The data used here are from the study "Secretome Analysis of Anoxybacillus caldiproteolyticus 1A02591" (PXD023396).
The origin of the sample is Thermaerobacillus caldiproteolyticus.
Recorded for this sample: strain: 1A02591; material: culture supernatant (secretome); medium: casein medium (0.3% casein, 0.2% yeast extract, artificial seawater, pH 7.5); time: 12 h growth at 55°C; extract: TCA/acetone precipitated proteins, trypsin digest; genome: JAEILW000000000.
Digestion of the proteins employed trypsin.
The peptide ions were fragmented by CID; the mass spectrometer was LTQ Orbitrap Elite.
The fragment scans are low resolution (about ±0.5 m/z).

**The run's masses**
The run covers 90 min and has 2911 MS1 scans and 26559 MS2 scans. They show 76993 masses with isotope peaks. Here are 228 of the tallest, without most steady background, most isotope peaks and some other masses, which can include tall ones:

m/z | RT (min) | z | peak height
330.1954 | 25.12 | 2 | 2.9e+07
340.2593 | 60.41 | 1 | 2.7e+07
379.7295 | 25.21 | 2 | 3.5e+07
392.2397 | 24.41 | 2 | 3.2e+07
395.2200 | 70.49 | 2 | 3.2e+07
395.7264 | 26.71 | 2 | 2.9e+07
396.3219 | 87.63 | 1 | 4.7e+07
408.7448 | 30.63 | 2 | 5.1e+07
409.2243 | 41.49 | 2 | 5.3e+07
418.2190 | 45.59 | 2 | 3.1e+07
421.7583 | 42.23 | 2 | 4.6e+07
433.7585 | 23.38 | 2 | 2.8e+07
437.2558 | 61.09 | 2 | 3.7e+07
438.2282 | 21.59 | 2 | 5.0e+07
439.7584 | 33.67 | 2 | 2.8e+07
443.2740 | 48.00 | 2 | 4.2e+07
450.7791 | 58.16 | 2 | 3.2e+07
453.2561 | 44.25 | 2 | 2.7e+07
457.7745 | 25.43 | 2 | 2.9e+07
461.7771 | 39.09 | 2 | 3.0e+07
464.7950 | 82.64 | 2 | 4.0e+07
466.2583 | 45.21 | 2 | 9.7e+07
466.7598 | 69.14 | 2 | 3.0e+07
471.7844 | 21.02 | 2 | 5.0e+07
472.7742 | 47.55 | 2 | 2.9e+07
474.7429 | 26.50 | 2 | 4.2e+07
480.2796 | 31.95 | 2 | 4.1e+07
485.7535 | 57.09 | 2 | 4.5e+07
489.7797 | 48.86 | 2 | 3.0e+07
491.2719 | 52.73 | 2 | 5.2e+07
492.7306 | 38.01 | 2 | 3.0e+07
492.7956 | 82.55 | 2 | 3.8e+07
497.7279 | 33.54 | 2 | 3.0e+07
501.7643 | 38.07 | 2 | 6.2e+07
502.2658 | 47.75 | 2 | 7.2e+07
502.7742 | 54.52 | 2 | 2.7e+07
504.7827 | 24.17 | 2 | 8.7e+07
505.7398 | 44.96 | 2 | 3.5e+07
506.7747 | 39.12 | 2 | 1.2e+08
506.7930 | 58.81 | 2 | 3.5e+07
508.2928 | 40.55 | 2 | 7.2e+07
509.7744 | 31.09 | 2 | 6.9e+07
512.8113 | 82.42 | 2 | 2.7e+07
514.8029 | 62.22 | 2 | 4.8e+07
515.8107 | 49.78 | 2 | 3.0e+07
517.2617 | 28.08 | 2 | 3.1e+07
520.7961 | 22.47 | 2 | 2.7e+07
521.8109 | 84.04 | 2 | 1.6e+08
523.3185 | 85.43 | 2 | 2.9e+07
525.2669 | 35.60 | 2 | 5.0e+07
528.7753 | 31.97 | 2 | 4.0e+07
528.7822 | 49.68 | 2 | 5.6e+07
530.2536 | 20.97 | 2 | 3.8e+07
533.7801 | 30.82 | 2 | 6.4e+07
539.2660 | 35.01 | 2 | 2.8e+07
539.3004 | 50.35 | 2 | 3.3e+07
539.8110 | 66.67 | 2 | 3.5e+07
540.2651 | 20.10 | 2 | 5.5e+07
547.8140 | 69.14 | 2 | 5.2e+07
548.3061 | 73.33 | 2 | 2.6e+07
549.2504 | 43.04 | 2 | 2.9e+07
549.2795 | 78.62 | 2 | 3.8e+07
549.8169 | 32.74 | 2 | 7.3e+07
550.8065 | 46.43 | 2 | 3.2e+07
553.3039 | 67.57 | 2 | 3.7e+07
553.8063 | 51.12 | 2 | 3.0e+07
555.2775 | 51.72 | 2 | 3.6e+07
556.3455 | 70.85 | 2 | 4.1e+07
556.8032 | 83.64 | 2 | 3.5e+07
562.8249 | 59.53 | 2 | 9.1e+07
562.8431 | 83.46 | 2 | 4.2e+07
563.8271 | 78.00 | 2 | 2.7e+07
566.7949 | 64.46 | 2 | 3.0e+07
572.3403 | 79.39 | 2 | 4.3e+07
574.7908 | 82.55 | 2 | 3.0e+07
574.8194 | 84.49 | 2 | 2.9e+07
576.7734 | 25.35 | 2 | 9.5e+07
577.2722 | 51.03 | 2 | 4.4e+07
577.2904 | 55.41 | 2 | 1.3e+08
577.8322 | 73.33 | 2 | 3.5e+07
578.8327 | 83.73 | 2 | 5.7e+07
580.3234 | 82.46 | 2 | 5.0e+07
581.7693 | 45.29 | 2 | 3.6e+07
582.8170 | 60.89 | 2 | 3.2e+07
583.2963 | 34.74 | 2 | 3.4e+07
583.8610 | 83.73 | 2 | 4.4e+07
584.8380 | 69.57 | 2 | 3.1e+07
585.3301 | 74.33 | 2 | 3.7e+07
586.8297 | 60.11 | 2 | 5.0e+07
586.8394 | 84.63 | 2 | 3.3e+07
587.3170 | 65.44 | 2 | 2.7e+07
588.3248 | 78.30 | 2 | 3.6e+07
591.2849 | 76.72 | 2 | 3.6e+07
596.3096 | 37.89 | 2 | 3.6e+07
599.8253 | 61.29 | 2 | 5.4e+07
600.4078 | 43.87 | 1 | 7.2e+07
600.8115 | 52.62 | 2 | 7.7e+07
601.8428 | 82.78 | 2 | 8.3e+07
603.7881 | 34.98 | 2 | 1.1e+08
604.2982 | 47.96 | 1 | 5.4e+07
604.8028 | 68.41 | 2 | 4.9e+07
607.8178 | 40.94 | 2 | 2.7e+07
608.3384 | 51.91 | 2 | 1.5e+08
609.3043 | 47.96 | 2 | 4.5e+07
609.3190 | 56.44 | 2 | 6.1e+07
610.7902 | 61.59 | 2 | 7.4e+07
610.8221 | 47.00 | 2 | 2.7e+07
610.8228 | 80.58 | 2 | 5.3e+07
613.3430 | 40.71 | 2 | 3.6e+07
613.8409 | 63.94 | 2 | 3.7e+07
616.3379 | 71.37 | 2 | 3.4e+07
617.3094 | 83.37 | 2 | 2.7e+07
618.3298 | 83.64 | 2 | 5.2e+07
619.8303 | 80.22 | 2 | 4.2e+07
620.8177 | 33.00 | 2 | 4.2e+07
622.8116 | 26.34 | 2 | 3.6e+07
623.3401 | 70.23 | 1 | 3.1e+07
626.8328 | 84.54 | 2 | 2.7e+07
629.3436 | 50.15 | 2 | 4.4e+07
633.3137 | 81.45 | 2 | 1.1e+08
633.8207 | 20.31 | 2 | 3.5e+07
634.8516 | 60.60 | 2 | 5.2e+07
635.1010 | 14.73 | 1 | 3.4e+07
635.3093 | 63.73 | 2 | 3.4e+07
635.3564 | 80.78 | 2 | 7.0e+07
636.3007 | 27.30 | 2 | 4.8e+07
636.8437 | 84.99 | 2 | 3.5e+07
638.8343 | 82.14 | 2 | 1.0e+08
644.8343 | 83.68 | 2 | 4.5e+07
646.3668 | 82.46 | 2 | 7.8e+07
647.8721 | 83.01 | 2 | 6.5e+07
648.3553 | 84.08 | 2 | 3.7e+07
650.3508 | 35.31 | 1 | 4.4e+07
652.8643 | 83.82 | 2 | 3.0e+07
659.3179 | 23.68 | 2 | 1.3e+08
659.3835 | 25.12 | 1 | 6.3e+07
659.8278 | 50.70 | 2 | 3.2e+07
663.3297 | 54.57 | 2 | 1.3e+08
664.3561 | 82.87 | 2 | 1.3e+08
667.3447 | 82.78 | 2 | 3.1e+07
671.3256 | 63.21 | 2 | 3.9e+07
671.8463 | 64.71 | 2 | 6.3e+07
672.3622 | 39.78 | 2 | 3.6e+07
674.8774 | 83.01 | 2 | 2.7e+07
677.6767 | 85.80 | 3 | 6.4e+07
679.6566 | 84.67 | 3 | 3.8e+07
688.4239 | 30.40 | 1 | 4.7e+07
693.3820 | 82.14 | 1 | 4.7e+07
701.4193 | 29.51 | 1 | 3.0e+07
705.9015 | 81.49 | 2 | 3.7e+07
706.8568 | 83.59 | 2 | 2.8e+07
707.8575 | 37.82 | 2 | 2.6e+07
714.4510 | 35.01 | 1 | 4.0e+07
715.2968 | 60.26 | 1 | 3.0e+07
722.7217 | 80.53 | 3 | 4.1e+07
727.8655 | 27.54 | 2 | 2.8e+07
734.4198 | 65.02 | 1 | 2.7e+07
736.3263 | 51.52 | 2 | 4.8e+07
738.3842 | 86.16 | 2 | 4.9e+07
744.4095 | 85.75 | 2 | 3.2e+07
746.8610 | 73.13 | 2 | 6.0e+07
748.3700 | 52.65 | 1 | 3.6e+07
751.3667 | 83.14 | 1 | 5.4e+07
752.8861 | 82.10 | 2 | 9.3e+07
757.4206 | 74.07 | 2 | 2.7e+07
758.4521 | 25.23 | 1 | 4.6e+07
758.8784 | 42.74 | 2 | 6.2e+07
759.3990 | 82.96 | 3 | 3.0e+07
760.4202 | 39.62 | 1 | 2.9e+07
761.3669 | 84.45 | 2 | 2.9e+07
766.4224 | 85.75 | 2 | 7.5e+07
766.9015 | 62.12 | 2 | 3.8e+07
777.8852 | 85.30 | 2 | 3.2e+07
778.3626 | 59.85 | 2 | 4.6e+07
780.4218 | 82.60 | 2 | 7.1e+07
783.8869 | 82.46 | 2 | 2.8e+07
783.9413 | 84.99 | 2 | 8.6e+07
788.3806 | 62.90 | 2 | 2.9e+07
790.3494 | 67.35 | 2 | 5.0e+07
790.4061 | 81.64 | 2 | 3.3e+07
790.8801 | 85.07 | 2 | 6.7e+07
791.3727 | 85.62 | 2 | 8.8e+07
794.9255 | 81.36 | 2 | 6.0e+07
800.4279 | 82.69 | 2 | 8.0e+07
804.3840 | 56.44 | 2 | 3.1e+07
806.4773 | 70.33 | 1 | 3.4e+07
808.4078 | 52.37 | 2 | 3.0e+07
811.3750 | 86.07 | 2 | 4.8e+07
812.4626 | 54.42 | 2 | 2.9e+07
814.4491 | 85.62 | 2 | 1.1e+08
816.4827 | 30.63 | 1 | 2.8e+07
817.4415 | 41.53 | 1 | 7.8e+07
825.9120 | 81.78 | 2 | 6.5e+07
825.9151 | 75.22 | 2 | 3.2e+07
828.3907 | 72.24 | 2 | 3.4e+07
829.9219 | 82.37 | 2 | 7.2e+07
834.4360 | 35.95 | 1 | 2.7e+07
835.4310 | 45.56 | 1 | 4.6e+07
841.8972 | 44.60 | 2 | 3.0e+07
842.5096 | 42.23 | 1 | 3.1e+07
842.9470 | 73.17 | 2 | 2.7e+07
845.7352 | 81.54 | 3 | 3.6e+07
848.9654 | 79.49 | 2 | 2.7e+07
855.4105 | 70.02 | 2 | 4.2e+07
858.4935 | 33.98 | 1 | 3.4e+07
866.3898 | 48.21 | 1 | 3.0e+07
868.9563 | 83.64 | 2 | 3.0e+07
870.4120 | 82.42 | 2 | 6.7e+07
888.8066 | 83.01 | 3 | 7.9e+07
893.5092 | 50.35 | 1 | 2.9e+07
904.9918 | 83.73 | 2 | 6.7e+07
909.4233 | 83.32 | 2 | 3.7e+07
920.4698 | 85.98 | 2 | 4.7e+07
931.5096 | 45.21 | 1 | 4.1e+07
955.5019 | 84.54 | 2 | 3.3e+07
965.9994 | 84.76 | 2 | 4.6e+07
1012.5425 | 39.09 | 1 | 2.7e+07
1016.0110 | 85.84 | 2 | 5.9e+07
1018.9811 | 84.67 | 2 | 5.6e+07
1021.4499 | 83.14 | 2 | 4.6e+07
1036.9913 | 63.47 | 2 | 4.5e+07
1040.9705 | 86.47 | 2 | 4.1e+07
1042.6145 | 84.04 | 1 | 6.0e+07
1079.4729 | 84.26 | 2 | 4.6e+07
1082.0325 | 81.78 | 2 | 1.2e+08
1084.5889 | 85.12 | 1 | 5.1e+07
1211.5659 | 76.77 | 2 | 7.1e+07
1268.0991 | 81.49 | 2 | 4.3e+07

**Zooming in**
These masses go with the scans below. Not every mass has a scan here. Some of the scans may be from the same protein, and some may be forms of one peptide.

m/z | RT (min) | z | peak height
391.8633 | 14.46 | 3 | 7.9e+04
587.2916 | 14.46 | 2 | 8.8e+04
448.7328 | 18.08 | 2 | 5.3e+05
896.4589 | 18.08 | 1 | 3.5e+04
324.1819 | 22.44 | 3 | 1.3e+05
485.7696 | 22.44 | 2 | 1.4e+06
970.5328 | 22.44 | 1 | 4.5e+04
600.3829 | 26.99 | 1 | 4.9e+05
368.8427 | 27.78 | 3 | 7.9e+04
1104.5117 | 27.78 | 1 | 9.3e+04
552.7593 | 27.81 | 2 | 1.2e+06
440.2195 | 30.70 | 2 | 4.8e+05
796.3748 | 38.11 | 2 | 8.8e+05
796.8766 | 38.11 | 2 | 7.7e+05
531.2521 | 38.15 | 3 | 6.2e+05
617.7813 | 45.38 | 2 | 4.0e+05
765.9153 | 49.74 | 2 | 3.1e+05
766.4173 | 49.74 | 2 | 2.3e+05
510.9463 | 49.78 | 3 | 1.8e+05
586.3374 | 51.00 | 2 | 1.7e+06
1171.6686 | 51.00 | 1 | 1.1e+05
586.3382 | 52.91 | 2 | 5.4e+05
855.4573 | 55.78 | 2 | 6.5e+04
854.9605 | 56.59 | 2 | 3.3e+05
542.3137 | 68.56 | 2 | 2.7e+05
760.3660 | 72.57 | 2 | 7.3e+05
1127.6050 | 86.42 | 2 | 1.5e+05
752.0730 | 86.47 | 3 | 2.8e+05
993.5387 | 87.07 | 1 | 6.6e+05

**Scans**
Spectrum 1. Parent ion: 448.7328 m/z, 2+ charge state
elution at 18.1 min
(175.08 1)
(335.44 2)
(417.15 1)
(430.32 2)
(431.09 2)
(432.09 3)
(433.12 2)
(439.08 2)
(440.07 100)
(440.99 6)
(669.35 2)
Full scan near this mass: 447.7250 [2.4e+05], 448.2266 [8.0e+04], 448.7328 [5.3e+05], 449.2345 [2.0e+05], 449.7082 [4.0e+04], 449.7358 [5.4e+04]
Assignments: 440.07 -> p-H2O++; 669.35 -> y5; 175.08 -> y1; 417.15 -> y3
What it could be:
  QVHDIER: 0.90
Source protein: 3-ketoacyl-ACP reductase (HNR31_000995, A0A7W0BY41, Thermaerobacillus caldiproteolyticus)

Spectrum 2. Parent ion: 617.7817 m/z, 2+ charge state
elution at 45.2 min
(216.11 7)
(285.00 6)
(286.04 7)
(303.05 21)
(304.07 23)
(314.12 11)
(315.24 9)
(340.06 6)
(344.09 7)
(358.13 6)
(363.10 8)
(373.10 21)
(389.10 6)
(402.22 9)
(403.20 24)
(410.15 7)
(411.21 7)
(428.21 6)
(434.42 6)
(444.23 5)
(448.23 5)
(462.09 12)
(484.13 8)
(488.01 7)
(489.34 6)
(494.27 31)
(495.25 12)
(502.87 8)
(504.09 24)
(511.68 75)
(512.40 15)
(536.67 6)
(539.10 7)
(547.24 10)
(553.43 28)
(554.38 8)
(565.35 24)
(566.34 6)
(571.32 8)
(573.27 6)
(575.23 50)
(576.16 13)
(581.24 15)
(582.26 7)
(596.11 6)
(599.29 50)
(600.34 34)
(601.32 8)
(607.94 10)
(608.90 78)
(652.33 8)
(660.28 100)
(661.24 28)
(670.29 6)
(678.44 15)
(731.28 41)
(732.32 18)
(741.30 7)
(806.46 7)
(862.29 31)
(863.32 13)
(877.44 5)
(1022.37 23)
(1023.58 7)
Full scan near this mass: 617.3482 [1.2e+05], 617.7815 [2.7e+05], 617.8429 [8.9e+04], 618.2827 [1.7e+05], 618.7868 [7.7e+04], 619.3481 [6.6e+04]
Assignments: 660.28 -> y6; 608.90 -> p-H2O++; 511.68 -> y9++; 575.23 -> b5; 731.28 -> y7; 862.29 -> y8; 661.24 -> y6 isotope; 504.09 -> b4; 1022.37 -> y9; 304.07 -> y2; 373.10 -> b3; 732.32 -> y7 isotope; 576.16 -> b5 isotope; 863.32 -> y8 isotope; 547.24 -> a5; 286.04 -> y2-H2O; 344.09 -> y3-NH3; 448.23 -> y4
What it could be:
  VLC(cam)MAPDSGER: 0.99
Source protein: Cysteine synthase (HNR31_002296, A0A7V9Z7K6, Thermaerobacillus caldiproteolyticus)

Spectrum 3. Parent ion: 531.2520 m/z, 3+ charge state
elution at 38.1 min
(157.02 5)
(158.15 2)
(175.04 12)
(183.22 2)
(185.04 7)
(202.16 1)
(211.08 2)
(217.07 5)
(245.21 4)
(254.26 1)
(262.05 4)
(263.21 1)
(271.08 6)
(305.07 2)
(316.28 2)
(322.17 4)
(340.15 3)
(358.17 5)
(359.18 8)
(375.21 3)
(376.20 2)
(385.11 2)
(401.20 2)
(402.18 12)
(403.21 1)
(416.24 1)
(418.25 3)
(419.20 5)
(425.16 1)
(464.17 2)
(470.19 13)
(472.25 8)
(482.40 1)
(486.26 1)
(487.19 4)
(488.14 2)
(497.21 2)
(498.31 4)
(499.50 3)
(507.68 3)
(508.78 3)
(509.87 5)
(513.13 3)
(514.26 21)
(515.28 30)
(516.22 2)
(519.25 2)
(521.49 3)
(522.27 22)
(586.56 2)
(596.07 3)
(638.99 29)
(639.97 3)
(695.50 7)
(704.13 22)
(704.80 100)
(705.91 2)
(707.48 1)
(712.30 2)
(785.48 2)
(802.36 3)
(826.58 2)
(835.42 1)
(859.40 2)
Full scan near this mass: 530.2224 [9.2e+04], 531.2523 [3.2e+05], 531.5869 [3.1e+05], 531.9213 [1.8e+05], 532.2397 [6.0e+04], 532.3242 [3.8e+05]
Assignments: 704.80 -> y13++; 638.99 -> y12++; 522.27 -> y5-NH3 or y10-NH3++; 514.26 -> b5-H2O; 470.19 -> y13+++; 359.18 -> y4-NH3; 185.04 -> b2; 358.17 -> y4-H2O
What it could be:
  ALMSEPHSEAYAASK: 0.98
Source protein: 3-ketoacyl-ACP reductase (HNR31_000995, A0A7W0BY41, Thermaerobacillus caldiproteolyticus)

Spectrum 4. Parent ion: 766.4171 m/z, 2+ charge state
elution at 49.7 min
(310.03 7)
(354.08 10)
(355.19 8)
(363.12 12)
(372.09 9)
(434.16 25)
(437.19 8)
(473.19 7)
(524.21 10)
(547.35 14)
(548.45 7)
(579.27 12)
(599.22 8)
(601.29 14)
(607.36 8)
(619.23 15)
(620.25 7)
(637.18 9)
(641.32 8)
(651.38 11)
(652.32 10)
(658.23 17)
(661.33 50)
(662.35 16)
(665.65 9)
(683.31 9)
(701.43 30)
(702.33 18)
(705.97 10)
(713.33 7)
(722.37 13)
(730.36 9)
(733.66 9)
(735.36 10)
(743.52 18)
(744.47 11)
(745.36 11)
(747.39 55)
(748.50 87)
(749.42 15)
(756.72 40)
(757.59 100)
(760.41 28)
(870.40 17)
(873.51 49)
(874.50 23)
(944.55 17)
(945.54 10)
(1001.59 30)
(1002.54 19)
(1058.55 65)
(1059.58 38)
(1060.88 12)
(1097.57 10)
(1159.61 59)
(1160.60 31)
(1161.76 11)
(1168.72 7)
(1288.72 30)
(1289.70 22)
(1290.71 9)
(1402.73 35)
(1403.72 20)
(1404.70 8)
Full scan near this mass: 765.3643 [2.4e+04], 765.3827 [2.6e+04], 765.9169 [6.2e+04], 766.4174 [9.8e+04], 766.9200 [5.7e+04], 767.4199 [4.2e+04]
Assignments: 1058.55 -> y11; 1159.61 -> y12; 661.33 -> y6; 873.51 -> y8; 756.72 -> p-H2O++; 1059.58 -> y11 isotope; 1402.73 -> y14; 1160.60 -> y12 isotope; 1001.59 -> y10; 1288.72 -> y13; 760.41 -> y7; 434.16 -> y4; 874.50 -> y8 isotope; 1289.70 -> y13 isotope; 1403.72 -> y14 isotope; 1002.54 -> y10 isotope; 944.55 -> y9; 870.40 -> b9; 658.23 -> b7; 662.35 -> y6 isotope; 547.35 -> y5; 363.12 -> y3; 354.08 -> b3-H2O; 945.54 -> y9 isotope; 1097.57 -> b11; 372.09 -> b3; 641.32 -> b7-NH3; 437.19 -> y8++; 1168.72 -> b12; 473.19 -> b4
What it could be:
  KNETGGAIVNIASTR with an M+1 precursor: 0.99
Source protein: 3-ketoacyl-ACP reductase (HNR31_000995, A0A7W0BY41, Thermaerobacillus caldiproteolyticus)

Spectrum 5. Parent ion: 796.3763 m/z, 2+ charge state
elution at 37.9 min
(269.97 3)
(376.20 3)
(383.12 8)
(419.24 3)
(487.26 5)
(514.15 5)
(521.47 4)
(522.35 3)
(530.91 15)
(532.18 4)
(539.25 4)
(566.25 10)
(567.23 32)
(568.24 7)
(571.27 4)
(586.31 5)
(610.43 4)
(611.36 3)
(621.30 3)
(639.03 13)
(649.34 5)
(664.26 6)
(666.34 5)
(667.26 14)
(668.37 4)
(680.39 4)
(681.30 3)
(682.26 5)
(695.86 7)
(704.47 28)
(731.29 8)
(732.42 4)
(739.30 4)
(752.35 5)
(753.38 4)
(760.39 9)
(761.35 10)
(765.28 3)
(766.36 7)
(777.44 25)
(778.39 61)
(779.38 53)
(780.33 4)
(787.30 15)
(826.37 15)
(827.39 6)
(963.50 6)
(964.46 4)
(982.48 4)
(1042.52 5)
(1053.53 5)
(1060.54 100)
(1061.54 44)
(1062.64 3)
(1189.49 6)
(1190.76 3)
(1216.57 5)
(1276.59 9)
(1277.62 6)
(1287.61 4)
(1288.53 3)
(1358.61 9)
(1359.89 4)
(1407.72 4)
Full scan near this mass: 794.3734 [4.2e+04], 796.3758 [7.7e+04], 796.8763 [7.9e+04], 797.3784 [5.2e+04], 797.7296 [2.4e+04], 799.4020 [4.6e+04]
Assignments: 1060.54 -> y10; 1061.54 -> y10 isotope; 704.47 -> y13++; 530.91 -> y10++; 787.30 -> p-H2O++; 826.37 -> y8; 639.03 -> y12++; 761.35 -> y14++; 1358.61 -> b13; 1276.59 -> y12; 766.36 -> b7; 1277.62 -> y12 isotope; 1189.49 -> y11; 827.39 -> y8 isotope; 963.50 -> y9; 514.15 -> b5-H2O; 1053.53 -> b10; 1042.52 -> y10-H2O; 1216.57 -> b11; 1287.61 -> b12; 1407.72 -> y13; 982.48 -> b9; 539.25 -> y5; 739.30 -> y7; 532.18 -> b5; 610.43 -> y6; 1288.53 -> b12 isotope; 376.20 -> y4
What it could be:
  ALMSEPHSEAYAASK: 0.99
Source protein: 3-ketoacyl-ACP reductase (HNR31_000995, A0A7W0BY41, Thermaerobacillus caldiproteolyticus)

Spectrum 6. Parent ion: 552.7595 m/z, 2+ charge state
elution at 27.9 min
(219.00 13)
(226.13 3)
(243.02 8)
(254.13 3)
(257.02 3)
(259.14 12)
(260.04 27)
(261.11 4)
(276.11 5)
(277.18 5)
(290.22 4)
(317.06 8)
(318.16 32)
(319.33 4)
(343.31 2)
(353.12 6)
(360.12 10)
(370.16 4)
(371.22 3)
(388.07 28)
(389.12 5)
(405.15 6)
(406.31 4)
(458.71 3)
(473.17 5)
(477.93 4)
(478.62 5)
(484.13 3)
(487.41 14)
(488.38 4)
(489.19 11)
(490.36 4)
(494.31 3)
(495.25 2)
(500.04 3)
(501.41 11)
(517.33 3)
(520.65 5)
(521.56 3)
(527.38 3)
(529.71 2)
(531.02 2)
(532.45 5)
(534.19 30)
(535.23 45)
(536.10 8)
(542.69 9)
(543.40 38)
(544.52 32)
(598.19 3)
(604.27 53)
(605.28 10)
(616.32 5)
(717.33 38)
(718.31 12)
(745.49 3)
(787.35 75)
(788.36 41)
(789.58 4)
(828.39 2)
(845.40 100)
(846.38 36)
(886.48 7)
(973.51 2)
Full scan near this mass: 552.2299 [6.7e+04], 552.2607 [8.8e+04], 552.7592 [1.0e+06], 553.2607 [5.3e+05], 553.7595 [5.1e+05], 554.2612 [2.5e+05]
Assignments: 845.40 -> y8; 604.27 -> y5; 788.36 -> y7; 717.33 -> y6; 543.40 -> p-H2O++; 846.38 -> y8 isotope; 388.07 -> b4; 260.04 -> b2; 487.41 -> y9++; 718.31 -> y6 isotope; 489.19 -> y4; 360.12 -> y3; 605.28 -> y5 isotope; 317.06 -> b3; 243.02 -> b2-NH3; 616.32 -> b6; 473.17 -> a5; 389.12 -> b4 isotope; 490.36 -> y4 isotope; 370.16 -> b4-H2O; 598.19 -> b6-H2O; 484.13 -> b5-NH3; 828.39 -> y8-NH3; 973.51 -> y9
What it could be:
  MQGAIDEANR: 0.99
Source protein: Cysteine synthase (HNR31_002296, A0A7V9Z7K6, Thermaerobacillus caldiproteolyticus)

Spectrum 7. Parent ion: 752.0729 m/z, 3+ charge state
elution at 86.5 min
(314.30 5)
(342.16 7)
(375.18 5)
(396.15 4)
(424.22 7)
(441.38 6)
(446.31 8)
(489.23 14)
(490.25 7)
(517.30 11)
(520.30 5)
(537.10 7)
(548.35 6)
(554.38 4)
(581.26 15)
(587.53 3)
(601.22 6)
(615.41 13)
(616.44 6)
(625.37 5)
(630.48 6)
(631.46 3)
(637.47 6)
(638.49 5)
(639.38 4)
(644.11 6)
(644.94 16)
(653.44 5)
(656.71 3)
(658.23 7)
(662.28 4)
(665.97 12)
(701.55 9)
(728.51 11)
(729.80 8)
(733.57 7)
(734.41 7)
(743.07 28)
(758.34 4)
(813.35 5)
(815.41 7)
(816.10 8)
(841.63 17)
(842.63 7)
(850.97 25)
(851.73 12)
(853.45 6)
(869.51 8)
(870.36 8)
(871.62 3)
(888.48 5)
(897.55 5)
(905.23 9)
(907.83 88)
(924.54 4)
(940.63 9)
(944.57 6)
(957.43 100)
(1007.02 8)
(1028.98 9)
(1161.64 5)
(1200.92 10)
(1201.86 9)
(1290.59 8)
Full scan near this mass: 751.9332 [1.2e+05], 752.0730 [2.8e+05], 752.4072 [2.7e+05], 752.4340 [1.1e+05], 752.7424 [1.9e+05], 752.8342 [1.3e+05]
Assignments: 957.43 -> y18++; 907.83 -> y17++; 850.97 -> y16++; 665.97 -> y12++; 517.30 -> y5; 905.23 -> b18++; 940.63 -> b19++; 701.55 -> y13++; 1007.02 -> y19++; 869.51 -> b17++ or y8-H2O; 446.31 -> y4; 342.16 -> b4; 424.22 -> b5-NH3; 815.41 -> y15++; 853.45 -> b9; 441.38 -> b5; 630.48 -> y6; 944.57 -> y9; 625.37 -> b7; 375.18 -> y3; 554.38 -> b6; 924.54 -> b10
What it could be:
  GANVVIADIAEEKGEQLAASIR: 0.99
Source protein: 3-ketoacyl-ACP reductase (HNR31_000995, A0A7W0BY41, Thermaerobacillus caldiproteolyticus)

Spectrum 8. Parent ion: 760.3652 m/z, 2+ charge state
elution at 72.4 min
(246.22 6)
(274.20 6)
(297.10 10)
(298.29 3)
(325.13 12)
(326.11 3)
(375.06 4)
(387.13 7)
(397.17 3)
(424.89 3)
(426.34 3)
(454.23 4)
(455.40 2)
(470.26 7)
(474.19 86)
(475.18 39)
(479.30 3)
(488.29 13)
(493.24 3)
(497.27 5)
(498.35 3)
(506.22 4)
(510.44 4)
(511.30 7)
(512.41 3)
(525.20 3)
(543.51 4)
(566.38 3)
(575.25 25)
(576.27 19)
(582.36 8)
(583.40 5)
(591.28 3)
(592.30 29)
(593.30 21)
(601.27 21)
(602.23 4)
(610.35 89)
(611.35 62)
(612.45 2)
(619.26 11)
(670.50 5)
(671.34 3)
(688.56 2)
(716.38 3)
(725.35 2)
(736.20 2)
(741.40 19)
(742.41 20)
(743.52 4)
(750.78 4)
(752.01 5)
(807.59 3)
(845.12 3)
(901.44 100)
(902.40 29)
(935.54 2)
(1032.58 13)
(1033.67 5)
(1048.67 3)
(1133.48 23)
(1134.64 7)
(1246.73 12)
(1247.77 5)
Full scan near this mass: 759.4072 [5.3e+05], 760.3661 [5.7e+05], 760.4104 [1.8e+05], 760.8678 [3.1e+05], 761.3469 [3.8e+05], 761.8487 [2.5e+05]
Assignments: 901.44 -> y8; 902.40 -> y8 isotope; 575.25 -> y5; 1133.48 -> y10; 601.27 -> b5-H2O; 1032.58 -> y9; 488.29 -> b4; 1246.73 -> y11; 619.26 -> b5; 387.13 -> b3; 470.26 -> b4-H2O; 1134.64 -> y10 isotope; 274.20 -> b2; 246.22 -> a2; 1247.77 -> y11 isotope; 1033.67 -> y9 isotope; 591.28 -> a5; 716.38 -> b6
What it could be:
  C(cam)IITMPDNATVER: 0.95
Source protein: Cysteine synthase (HNR31_002296, A0A7V9Z7K6, Thermaerobacillus caldiproteolyticus)

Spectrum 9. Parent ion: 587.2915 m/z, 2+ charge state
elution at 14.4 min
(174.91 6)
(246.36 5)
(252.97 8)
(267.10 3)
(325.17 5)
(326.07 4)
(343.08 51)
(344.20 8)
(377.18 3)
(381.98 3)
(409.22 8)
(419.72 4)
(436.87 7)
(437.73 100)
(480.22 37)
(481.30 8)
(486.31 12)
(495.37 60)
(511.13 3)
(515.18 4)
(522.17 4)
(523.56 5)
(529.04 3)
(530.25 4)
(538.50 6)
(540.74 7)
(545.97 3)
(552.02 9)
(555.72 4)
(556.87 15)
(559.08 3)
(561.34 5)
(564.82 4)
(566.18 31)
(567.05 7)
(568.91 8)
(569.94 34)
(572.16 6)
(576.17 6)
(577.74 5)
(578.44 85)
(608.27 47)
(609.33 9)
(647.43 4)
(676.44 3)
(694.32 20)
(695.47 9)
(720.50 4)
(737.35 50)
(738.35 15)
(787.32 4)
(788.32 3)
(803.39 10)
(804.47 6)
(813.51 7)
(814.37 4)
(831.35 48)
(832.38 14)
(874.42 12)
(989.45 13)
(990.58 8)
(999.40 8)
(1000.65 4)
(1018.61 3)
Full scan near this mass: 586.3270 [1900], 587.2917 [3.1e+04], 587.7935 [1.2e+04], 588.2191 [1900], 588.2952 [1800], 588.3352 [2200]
Assignments: 437.73 -> y7++; 578.44 -> p-H2O++; 495.37 -> y8++; 343.08 -> y3; 737.35 -> y6; 831.35 -> b7; 608.27 -> y5; 480.22 -> y4; 566.18 -> b5; 694.32 -> b6; 738.35 -> y6 isotope; 832.38 -> b7 isotope; 989.45 -> y8; 874.42 -> y7; 486.31 -> y8-H2O++; 803.39 -> a7; 695.47 -> b6 isotope; 609.33 -> y5 isotope; 552.02 -> y9++; 999.40 -> b9; 990.58 -> y8 isotope; 481.30 -> y4 isotope; 409.22 -> a4; 567.05 -> b5 isotope; 325.17 -> y3-H2O
What it could be:
  AIDHEQHPAR: 0.99
Source protein: 3-ketoacyl-ACP reductase (HNR31_000995, A0A7W0BY41, Thermaerobacillus caldiproteolyticus)

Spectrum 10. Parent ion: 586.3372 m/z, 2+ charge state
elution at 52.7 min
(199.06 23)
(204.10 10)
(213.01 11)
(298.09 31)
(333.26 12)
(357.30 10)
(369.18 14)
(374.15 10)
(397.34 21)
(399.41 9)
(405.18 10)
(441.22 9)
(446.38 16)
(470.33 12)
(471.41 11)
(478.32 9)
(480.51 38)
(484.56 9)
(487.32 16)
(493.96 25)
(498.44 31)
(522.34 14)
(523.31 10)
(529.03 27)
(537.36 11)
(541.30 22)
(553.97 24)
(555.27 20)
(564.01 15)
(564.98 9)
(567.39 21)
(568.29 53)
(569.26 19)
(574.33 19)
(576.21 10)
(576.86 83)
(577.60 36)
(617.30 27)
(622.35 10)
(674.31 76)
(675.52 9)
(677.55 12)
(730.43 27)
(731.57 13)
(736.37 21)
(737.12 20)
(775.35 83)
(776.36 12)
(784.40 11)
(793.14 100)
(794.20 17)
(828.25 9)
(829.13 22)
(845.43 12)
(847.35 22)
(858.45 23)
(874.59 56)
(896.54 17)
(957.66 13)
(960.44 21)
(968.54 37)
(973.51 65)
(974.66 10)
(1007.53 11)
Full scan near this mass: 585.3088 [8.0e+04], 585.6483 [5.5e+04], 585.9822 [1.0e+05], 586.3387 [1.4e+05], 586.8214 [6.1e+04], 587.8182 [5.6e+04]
Assignments: 775.35 -> y9; 576.86 -> p-H2O++; 674.31 -> y8; 973.51 -> y11; 874.59 -> y10; 968.54 -> b11; 498.44 -> b5; 298.09 -> b3; 617.30 -> y7; 199.06 -> b2; 397.34 -> b4; 555.27 -> b6; 487.32 -> y11++; 369.18 -> a4; 470.33 -> a5; 776.36 -> y9 isotope; 1007.53 -> b12-H2O; 537.36 -> b6-H2O; 974.66 -> y11 isotope; 204.10 -> y2; 374.15 -> y4
What it could be:
  VVVVTGGAN(deam)GIGK: 0.90
Source protein: 3-ketoacyl-ACP reductase (HNR31_000995, A0A7W0BY41, Thermaerobacillus caldiproteolyticus)

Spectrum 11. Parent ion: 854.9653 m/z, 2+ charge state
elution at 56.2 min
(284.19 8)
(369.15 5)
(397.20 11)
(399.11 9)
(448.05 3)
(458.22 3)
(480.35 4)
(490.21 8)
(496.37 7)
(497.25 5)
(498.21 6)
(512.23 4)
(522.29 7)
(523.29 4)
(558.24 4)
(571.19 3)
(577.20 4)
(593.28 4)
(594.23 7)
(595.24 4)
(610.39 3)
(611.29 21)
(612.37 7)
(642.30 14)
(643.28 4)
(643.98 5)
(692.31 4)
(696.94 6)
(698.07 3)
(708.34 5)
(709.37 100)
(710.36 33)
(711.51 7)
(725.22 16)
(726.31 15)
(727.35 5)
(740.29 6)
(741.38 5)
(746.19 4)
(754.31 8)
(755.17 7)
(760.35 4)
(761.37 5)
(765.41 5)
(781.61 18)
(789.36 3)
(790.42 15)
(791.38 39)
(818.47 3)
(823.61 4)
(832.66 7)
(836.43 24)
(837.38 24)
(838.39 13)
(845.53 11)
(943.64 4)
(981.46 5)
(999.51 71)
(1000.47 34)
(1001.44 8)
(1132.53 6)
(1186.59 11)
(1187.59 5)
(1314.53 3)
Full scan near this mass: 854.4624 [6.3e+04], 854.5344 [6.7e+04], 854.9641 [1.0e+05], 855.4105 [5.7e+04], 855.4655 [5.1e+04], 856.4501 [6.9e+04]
Assignments: 709.37 -> b6; 999.51 -> y9; 710.36 -> b6 isotope; 781.61 -> b14++; 845.53 -> p-H2O++; 1186.59 -> b11; 522.29 -> y4; 981.46 -> y9-H2O; 708.34 -> y6; 1187.59 -> b11 isotope; 497.25 -> b4; 765.41 -> y7; 480.35 -> b4-NH3; 692.31 -> b6-NH3; 789.36 -> b7-NH3
What it could be:
  LNRIPDPHGADVYIK with an M+1 precursor: 0.99
Source protein: Cysteine synthase (HNR31_002296, A0A7V9Z7K6, Thermaerobacillus caldiproteolyticus)

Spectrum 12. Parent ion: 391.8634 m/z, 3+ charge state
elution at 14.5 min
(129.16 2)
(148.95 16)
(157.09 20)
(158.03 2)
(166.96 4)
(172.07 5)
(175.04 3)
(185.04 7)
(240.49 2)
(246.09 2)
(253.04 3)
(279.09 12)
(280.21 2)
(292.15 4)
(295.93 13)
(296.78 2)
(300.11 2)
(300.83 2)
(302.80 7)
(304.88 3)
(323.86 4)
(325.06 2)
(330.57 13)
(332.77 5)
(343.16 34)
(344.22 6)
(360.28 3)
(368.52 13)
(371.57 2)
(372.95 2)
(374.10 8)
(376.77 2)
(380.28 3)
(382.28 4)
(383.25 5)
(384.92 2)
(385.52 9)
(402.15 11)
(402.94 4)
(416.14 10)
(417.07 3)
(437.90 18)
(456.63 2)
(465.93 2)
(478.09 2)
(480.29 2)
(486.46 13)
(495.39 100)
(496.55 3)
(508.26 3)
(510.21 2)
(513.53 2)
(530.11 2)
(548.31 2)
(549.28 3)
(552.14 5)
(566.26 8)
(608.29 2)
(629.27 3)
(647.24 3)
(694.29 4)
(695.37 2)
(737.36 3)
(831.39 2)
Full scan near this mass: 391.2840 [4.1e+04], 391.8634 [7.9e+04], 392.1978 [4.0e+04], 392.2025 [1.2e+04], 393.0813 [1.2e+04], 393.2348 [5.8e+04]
The same neutral mass as scan 9, in a different charge state and at about the same time. The peaks in common include scan 9's b6, b7, y3, y4, y5, y6, y7++ and y8++.
Assignments: 495.39 -> y8++; 343.16 -> y3; 157.09 -> a2 or y1-H2O; 437.90 -> y7++; 330.57 -> y8+++; 486.46 -> y8-H2O++; 368.52 -> y9+++; 416.14 -> b7++; 566.26 -> b5; 185.04 -> b2; 694.29 -> b6; 737.36 -> y6; 175.04 -> y1; 480.29 -> y4; 300.11 -> b3; 608.29 -> y5; 831.39 -> b7; 695.37 -> b6 isotope
What it could be:
  AIDHEQHPAR: 0.99
Source protein: 3-ketoacyl-ACP reductase (HNR31_000995, A0A7W0BY41, Thermaerobacillus caldiproteolyticus)

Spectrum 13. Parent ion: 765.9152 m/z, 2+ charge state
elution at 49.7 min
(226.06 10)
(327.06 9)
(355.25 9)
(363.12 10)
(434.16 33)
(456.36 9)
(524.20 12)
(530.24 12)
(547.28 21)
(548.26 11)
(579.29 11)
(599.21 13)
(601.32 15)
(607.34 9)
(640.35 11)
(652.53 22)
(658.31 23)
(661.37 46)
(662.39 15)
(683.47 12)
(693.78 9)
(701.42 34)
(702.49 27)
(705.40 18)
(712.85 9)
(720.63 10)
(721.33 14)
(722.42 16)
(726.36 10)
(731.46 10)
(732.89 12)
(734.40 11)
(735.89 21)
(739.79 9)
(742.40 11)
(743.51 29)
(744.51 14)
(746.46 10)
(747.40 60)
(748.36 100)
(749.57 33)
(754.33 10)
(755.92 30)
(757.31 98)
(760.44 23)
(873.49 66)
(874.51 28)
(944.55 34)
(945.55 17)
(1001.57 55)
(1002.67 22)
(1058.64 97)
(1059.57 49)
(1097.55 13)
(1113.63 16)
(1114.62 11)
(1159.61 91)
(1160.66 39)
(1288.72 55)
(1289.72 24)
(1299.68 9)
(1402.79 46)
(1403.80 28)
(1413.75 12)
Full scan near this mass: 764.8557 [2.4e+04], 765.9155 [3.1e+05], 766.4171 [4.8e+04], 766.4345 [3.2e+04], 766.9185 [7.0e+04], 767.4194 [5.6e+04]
Assignments: 757.31 -> p-H2O++; 1058.64 -> y11; 1159.61 -> y12; 873.49 -> y8; 1288.72 -> y13; 1001.57 -> y10; 1059.57 -> y11 isotope; 1402.79 -> y14; 661.37 -> y6; 1160.66 -> y12 isotope; 944.55 -> y9; 434.16 -> y4; 1403.80 -> y14 isotope; 874.51 -> y8 isotope; 1289.72 -> y13 isotope; 658.31 -> b7; 760.44 -> y7; 1002.67 -> y10 isotope; 547.28 -> y5; 945.55 -> y9 isotope; 662.39 -> y6 isotope; 1097.55 -> b11; 530.24 -> b5; 742.40 -> y7-H2O; 640.35 -> b7-H2O; 754.33 -> b8-NH3; 226.06 -> b2-NH3; 363.12 -> y3; 355.25 -> b3-NH3
What it could be:
  KNETGGAIVNIASTR: 0.99
Source protein: 3-ketoacyl-ACP reductase (HNR31_000995, A0A7W0BY41, Thermaerobacillus caldiproteolyticus)

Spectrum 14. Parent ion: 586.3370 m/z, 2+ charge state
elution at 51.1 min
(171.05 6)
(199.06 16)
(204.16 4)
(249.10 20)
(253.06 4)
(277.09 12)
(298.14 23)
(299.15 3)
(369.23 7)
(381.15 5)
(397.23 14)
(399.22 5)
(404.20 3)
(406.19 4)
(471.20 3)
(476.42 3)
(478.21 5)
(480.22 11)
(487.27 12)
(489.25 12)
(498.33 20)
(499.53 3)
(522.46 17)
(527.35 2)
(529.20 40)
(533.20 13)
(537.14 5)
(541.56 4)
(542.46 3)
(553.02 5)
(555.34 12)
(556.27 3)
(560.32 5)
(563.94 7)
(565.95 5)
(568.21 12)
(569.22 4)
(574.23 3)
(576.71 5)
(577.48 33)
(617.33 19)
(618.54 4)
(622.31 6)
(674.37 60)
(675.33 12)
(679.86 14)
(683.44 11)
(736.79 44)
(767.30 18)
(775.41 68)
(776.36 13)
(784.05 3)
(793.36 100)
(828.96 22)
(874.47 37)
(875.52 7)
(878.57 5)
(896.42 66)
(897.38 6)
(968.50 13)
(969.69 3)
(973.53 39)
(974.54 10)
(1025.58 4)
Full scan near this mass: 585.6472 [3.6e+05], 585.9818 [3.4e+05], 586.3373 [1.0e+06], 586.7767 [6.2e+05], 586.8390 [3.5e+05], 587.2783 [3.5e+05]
Same precursor as scan 10, but 2 min earlier. The peaks in common include scan 10's b11, y2, y7, y8, y9, y10, y11 and y11++.
Assignments: 775.41 -> y9; 674.37 -> y8; 973.53 -> y11; 874.47 -> y10; 577.48 -> p-H2O++; 298.14 -> b3; 498.33 -> b5; 617.33 -> y7; 199.06 -> b2; 397.23 -> b4; 776.36 -> y9 isotope; 968.50 -> b11; 675.33 -> y8 isotope; 555.34 -> b6; 487.27 -> y11++; 489.25 -> y5; 480.22 -> b5-H2O; 683.44 -> b8; 974.54 -> y11 isotope; 875.52 -> y10 isotope; 369.23 -> a4; 171.05 -> a2; 560.32 -> y6; 1025.58 -> b12; 204.16 -> y2; 471.20 -> y5-H2O; 556.27 -> b6 isotope; 969.69 -> b11 isotope; 499.53 -> b5 isotope; 527.35 -> a6
What it could be:
  VVVVTGGAN(deam)GIGK: 0.90
Source protein: 3-ketoacyl-ACP reductase (HNR31_000995, A0A7W0BY41, Thermaerobacillus caldiproteolyticus)

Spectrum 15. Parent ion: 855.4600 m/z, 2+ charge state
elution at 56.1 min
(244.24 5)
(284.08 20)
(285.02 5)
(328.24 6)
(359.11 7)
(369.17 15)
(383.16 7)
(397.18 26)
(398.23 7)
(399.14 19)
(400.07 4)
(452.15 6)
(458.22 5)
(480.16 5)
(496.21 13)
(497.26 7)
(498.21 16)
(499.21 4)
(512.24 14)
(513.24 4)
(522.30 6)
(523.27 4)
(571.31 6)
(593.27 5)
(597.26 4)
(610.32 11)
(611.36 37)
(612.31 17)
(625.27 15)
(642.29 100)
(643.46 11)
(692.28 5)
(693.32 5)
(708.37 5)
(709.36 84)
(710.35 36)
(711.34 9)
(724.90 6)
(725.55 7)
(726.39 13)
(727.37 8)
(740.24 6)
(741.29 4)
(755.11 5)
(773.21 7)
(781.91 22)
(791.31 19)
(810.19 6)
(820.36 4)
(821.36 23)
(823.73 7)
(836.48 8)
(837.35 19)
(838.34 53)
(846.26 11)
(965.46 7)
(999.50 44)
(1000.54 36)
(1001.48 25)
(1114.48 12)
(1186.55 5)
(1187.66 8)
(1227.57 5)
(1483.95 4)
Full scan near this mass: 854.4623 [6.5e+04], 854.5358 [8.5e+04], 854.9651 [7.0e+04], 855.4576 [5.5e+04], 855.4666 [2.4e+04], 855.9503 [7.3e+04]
Assignments: 999.50 -> y9; 781.91 -> b14++; 498.21 -> b4; 1114.48 -> y10; 1187.66 -> b11; 383.16 -> y7++; 522.30 -> y4; 480.16 -> b4-H2O; 692.28 -> b6-H2O; 708.37 -> y6; 499.21 -> b4 isotope; 597.26 -> y11-H2O++
What it could be:
  LN(deam)RIPDPHGADVYIK with an M+1 precursor: 0.90
Source protein: Cysteine synthase (HNR31_002296, A0A7V9Z7K6, Thermaerobacillus caldiproteolyticus)

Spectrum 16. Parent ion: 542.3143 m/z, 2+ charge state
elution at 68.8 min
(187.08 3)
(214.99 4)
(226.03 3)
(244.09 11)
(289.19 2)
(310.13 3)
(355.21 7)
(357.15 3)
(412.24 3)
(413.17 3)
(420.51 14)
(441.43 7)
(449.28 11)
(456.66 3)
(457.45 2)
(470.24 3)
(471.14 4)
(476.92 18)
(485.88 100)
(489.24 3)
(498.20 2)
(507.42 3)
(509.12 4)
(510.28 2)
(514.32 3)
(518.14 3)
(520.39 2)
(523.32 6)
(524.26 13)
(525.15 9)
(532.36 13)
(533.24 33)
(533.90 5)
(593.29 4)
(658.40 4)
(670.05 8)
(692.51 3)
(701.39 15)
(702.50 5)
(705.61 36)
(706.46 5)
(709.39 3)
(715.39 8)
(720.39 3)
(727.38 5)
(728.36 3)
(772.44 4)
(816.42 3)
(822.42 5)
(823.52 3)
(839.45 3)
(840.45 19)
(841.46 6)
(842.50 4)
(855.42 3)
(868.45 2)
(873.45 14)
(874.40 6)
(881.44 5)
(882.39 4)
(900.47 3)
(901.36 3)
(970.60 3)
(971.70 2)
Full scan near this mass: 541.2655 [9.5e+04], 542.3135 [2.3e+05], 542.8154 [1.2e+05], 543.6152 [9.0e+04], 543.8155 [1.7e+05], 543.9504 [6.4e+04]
Assignments: 485.88 -> y10++; 533.24 -> p-H2O++; 840.45 -> b9; 476.92 -> y10-H2O++; 873.45 -> y9; 244.09 -> y2; 715.39 -> y7; 841.46 -> b9 isotope; 523.32 -> b6; 874.40 -> y9 isotope; 727.38 -> b8; 822.42 -> b9-H2O; 658.40 -> y6; 970.60 -> y10; 709.39 -> b8-H2O; 855.42 -> y9-H2O; 728.36 -> b8 isotope; 357.15 -> y3; 823.52 -> b9-H2O isotope; 816.42 -> y8; 971.70 -> y10 isotope
What it could be:
  IPGTGPGFIPK: 0.99
Source protein: Cysteine synthase (HNR31_002296, A0A7V9Z7K6, Thermaerobacillus caldiproteolyticus)

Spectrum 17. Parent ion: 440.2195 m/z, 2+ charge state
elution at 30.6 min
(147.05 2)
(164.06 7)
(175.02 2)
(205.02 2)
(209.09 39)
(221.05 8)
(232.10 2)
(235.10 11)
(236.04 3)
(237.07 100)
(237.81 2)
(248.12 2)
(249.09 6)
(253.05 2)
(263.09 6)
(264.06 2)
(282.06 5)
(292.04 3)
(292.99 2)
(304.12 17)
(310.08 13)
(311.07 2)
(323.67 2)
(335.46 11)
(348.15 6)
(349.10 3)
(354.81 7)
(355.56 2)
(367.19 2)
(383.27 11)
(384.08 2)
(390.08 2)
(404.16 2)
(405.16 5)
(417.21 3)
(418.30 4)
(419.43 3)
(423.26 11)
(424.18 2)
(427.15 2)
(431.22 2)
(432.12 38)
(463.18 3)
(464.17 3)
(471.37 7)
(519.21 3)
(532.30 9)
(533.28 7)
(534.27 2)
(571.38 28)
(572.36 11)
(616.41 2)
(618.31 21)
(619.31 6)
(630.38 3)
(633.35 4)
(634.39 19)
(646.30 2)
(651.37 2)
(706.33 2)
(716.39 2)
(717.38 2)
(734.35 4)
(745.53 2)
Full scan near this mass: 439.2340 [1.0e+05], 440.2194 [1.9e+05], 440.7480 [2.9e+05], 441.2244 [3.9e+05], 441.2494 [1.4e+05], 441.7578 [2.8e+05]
Assignments: 432.12 -> p-NH3++; 304.12 -> y2; 335.46 -> y5++; 532.30 -> y4; 348.15 -> b3; 417.21 -> y3; 463.18 -> b4; 651.37 -> y5-H2O
What it could be:
  (pyro)-QVHDIER: 0.90
Source protein: 3-ketoacyl-ACP reductase (HNR31_000995, A0A7W0BY41, Thermaerobacillus caldiproteolyticus)

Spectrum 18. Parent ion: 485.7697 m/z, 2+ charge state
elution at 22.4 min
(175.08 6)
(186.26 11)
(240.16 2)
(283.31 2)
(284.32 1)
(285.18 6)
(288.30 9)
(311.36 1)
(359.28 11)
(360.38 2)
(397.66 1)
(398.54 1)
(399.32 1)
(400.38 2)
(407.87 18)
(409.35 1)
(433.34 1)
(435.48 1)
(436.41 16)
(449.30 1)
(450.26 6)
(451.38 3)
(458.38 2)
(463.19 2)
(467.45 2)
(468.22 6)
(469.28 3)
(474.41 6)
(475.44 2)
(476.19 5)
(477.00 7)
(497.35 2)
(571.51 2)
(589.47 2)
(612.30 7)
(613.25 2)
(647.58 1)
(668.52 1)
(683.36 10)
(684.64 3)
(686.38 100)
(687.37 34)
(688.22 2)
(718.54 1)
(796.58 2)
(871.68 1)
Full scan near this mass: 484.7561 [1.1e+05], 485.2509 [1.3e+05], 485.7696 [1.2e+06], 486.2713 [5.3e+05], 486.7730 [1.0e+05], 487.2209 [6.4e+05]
Assignments: 686.38 -> y6; 687.37 -> y6 isotope; 407.87 -> y7++; 436.41 -> y8++; 359.28 -> y3; 477.00 -> p-H2O++; 612.30 -> b6; 175.08 -> y1; 285.18 -> b3; 474.41 -> y4; 589.47 -> y5; 475.44 -> y4 isotope; 613.25 -> b6 isotope; 497.35 -> b5; 360.38 -> y3 isotope
What it could be:
  VGKPDDIAR: 0.98
Source protein: 3-ketoacyl-ACP reductase (HNR31_000995, A0A7W0BY41, Thermaerobacillus caldiproteolyticus)

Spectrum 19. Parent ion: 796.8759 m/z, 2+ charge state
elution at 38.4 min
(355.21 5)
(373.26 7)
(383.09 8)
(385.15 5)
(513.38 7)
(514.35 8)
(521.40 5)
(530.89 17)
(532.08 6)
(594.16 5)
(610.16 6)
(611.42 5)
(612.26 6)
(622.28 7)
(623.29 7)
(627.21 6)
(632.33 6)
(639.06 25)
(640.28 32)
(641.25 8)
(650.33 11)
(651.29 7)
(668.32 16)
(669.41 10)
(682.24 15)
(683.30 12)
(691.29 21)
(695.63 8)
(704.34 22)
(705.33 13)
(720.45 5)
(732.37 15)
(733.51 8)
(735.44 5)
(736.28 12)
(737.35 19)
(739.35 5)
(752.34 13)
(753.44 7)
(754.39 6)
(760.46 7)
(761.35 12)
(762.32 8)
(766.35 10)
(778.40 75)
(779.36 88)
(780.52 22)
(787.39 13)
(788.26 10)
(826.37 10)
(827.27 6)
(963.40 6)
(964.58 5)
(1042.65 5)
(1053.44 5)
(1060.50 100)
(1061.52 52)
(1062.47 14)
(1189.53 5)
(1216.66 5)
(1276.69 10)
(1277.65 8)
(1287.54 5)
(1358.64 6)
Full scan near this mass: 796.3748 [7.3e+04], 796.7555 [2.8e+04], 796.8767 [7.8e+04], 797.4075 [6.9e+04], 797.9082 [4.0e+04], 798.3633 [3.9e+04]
Assignments: 1060.50 -> y10; 1061.52 -> y10 isotope; 639.06 -> y12++; 704.34 -> y13++; 530.89 -> y10++; 787.39 -> p-H2O++; 761.35 -> y14++; 826.37 -> y8; 766.35 -> b7; 1276.69 -> y12; 514.35 -> b5-H2O; 1277.65 -> y12 isotope; 1358.64 -> b13; 963.40 -> y9; 827.27 -> y8 isotope; 610.16 -> y6; 385.15 -> b4-H2O; 1189.53 -> y11; 739.35 -> y7; 521.40 -> y5-H2O; 1287.54 -> b12; 1216.66 -> b11; 1053.44 -> b10; 611.42 -> b6-H2O
What it could be:
  ALMSEPHSEAYAASK with an M+1 precursor: 0.99
Source protein: 3-ketoacyl-ACP reductase (HNR31_000995, A0A7W0BY41, Thermaerobacillus caldiproteolyticus)

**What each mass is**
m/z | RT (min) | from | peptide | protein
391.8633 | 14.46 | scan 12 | AIDHEQHPAR | 3-ketoacyl-ACP reductase (A0A7W0BY41)
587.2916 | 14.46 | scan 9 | AIDHEQHPAR | 3-ketoacyl-ACP reductase (A0A7W0BY41)
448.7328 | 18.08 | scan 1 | QVHDIER | 3-ketoacyl-ACP reductase (A0A7W0BY41)
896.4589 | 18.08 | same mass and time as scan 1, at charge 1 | QVHDIER | 3-ketoacyl-ACP reductase (A0A7W0BY41)
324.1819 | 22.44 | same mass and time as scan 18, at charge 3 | VGKPDDIAR | 3-ketoacyl-ACP reductase (A0A7W0BY41)
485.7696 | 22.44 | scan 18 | VGKPDDIAR | 3-ketoacyl-ACP reductase (A0A7W0BY41)
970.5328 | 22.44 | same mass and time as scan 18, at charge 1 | VGKPDDIAR | 3-ketoacyl-ACP reductase (A0A7W0BY41)
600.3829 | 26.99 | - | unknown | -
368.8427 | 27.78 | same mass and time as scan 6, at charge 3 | MQGAIDEANR | Cysteine synthase (A0A7V9Z7K6)
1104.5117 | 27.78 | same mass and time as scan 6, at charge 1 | MQGAIDEANR | Cysteine synthase (A0A7V9Z7K6)
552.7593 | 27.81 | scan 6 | MQGAIDEANR | Cysteine synthase (A0A7V9Z7K6)
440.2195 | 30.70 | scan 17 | (pyro)-QVHDIER | 3-ketoacyl-ACP reductase (A0A7W0BY41)
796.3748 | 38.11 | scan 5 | ALMSEPHSEAYAASK | 3-ketoacyl-ACP reductase (A0A7W0BY41)
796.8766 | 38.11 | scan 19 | ALMSEPHSEAYAASK with an M+1 precursor | 3-ketoacyl-ACP reductase (A0A7W0BY41)
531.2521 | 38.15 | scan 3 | ALMSEPHSEAYAASK | 3-ketoacyl-ACP reductase (A0A7W0BY41)
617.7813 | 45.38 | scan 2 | VLC(cam)MAPDSGER | Cysteine synthase (A0A7V9Z7K6)
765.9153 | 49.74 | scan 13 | KNETGGAIVNIASTR | 3-ketoacyl-ACP reductase (A0A7W0BY41)
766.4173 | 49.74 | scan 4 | KNETGGAIVNIASTR with an M+1 precursor | 3-ketoacyl-ACP reductase (A0A7W0BY41)
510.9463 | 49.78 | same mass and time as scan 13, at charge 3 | KNETGGAIVNIASTR | 3-ketoacyl-ACP reductase (A0A7W0BY41)
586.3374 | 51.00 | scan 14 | VVVVTGGAN(deam)GIGK | 3-ketoacyl-ACP reductase (A0A7W0BY41)
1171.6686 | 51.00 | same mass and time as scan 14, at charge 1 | VVVVTGGAN(deam)GIGK | 3-ketoacyl-ACP reductase (A0A7W0BY41)
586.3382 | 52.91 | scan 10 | VVVVTGGAN(deam)GIGK | 3-ketoacyl-ACP reductase (A0A7W0BY41)
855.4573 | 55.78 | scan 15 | LN(deam)RIPDPHGADVYIK with an M+1 precursor | Cysteine synthase (A0A7V9Z7K6)
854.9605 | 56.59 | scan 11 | LNRIPDPHGADVYIK with an M+1 precursor | Cysteine synthase (A0A7V9Z7K6)
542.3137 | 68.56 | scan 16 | IPGTGPGFIPK | Cysteine synthase (A0A7V9Z7K6)
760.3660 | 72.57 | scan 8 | C(cam)IITMPDNATVER | Cysteine synthase (A0A7V9Z7K6)
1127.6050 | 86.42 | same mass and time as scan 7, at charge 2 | GANVVIADIAEEKGEQLAASIR | 3-ketoacyl-ACP reductase (A0A7W0BY41)
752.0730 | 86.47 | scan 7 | GANVVIADIAEEKGEQLAASIR | 3-ketoacyl-ACP reductase (A0A7W0BY41)
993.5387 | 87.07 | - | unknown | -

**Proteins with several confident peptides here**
- Scans 1, 3, 4, 5, 7, 9, 10, 12, 13, 14, 17, 18 and 19: 7 peptides of 3-ketoacyl-ACP reductase (HNR31_000995, A0A7W0BY41, Thermaerobacillus caldiproteolyticus). These scans cover residues 7-19, 29-50, 65-71, 130-159, 198-207 and 209-217 of its 249 residues.
- Scans 2, 6, 8, 11, 15 and 16: 5 peptides of Cysteine synthase (HNR31_002296, A0A7V9Z7K6, Thermaerobacillus caldiproteolyticus). These scans cover residues 19-33, 91-103, 123-132, 221-231 and 288-298 of its 307 residues.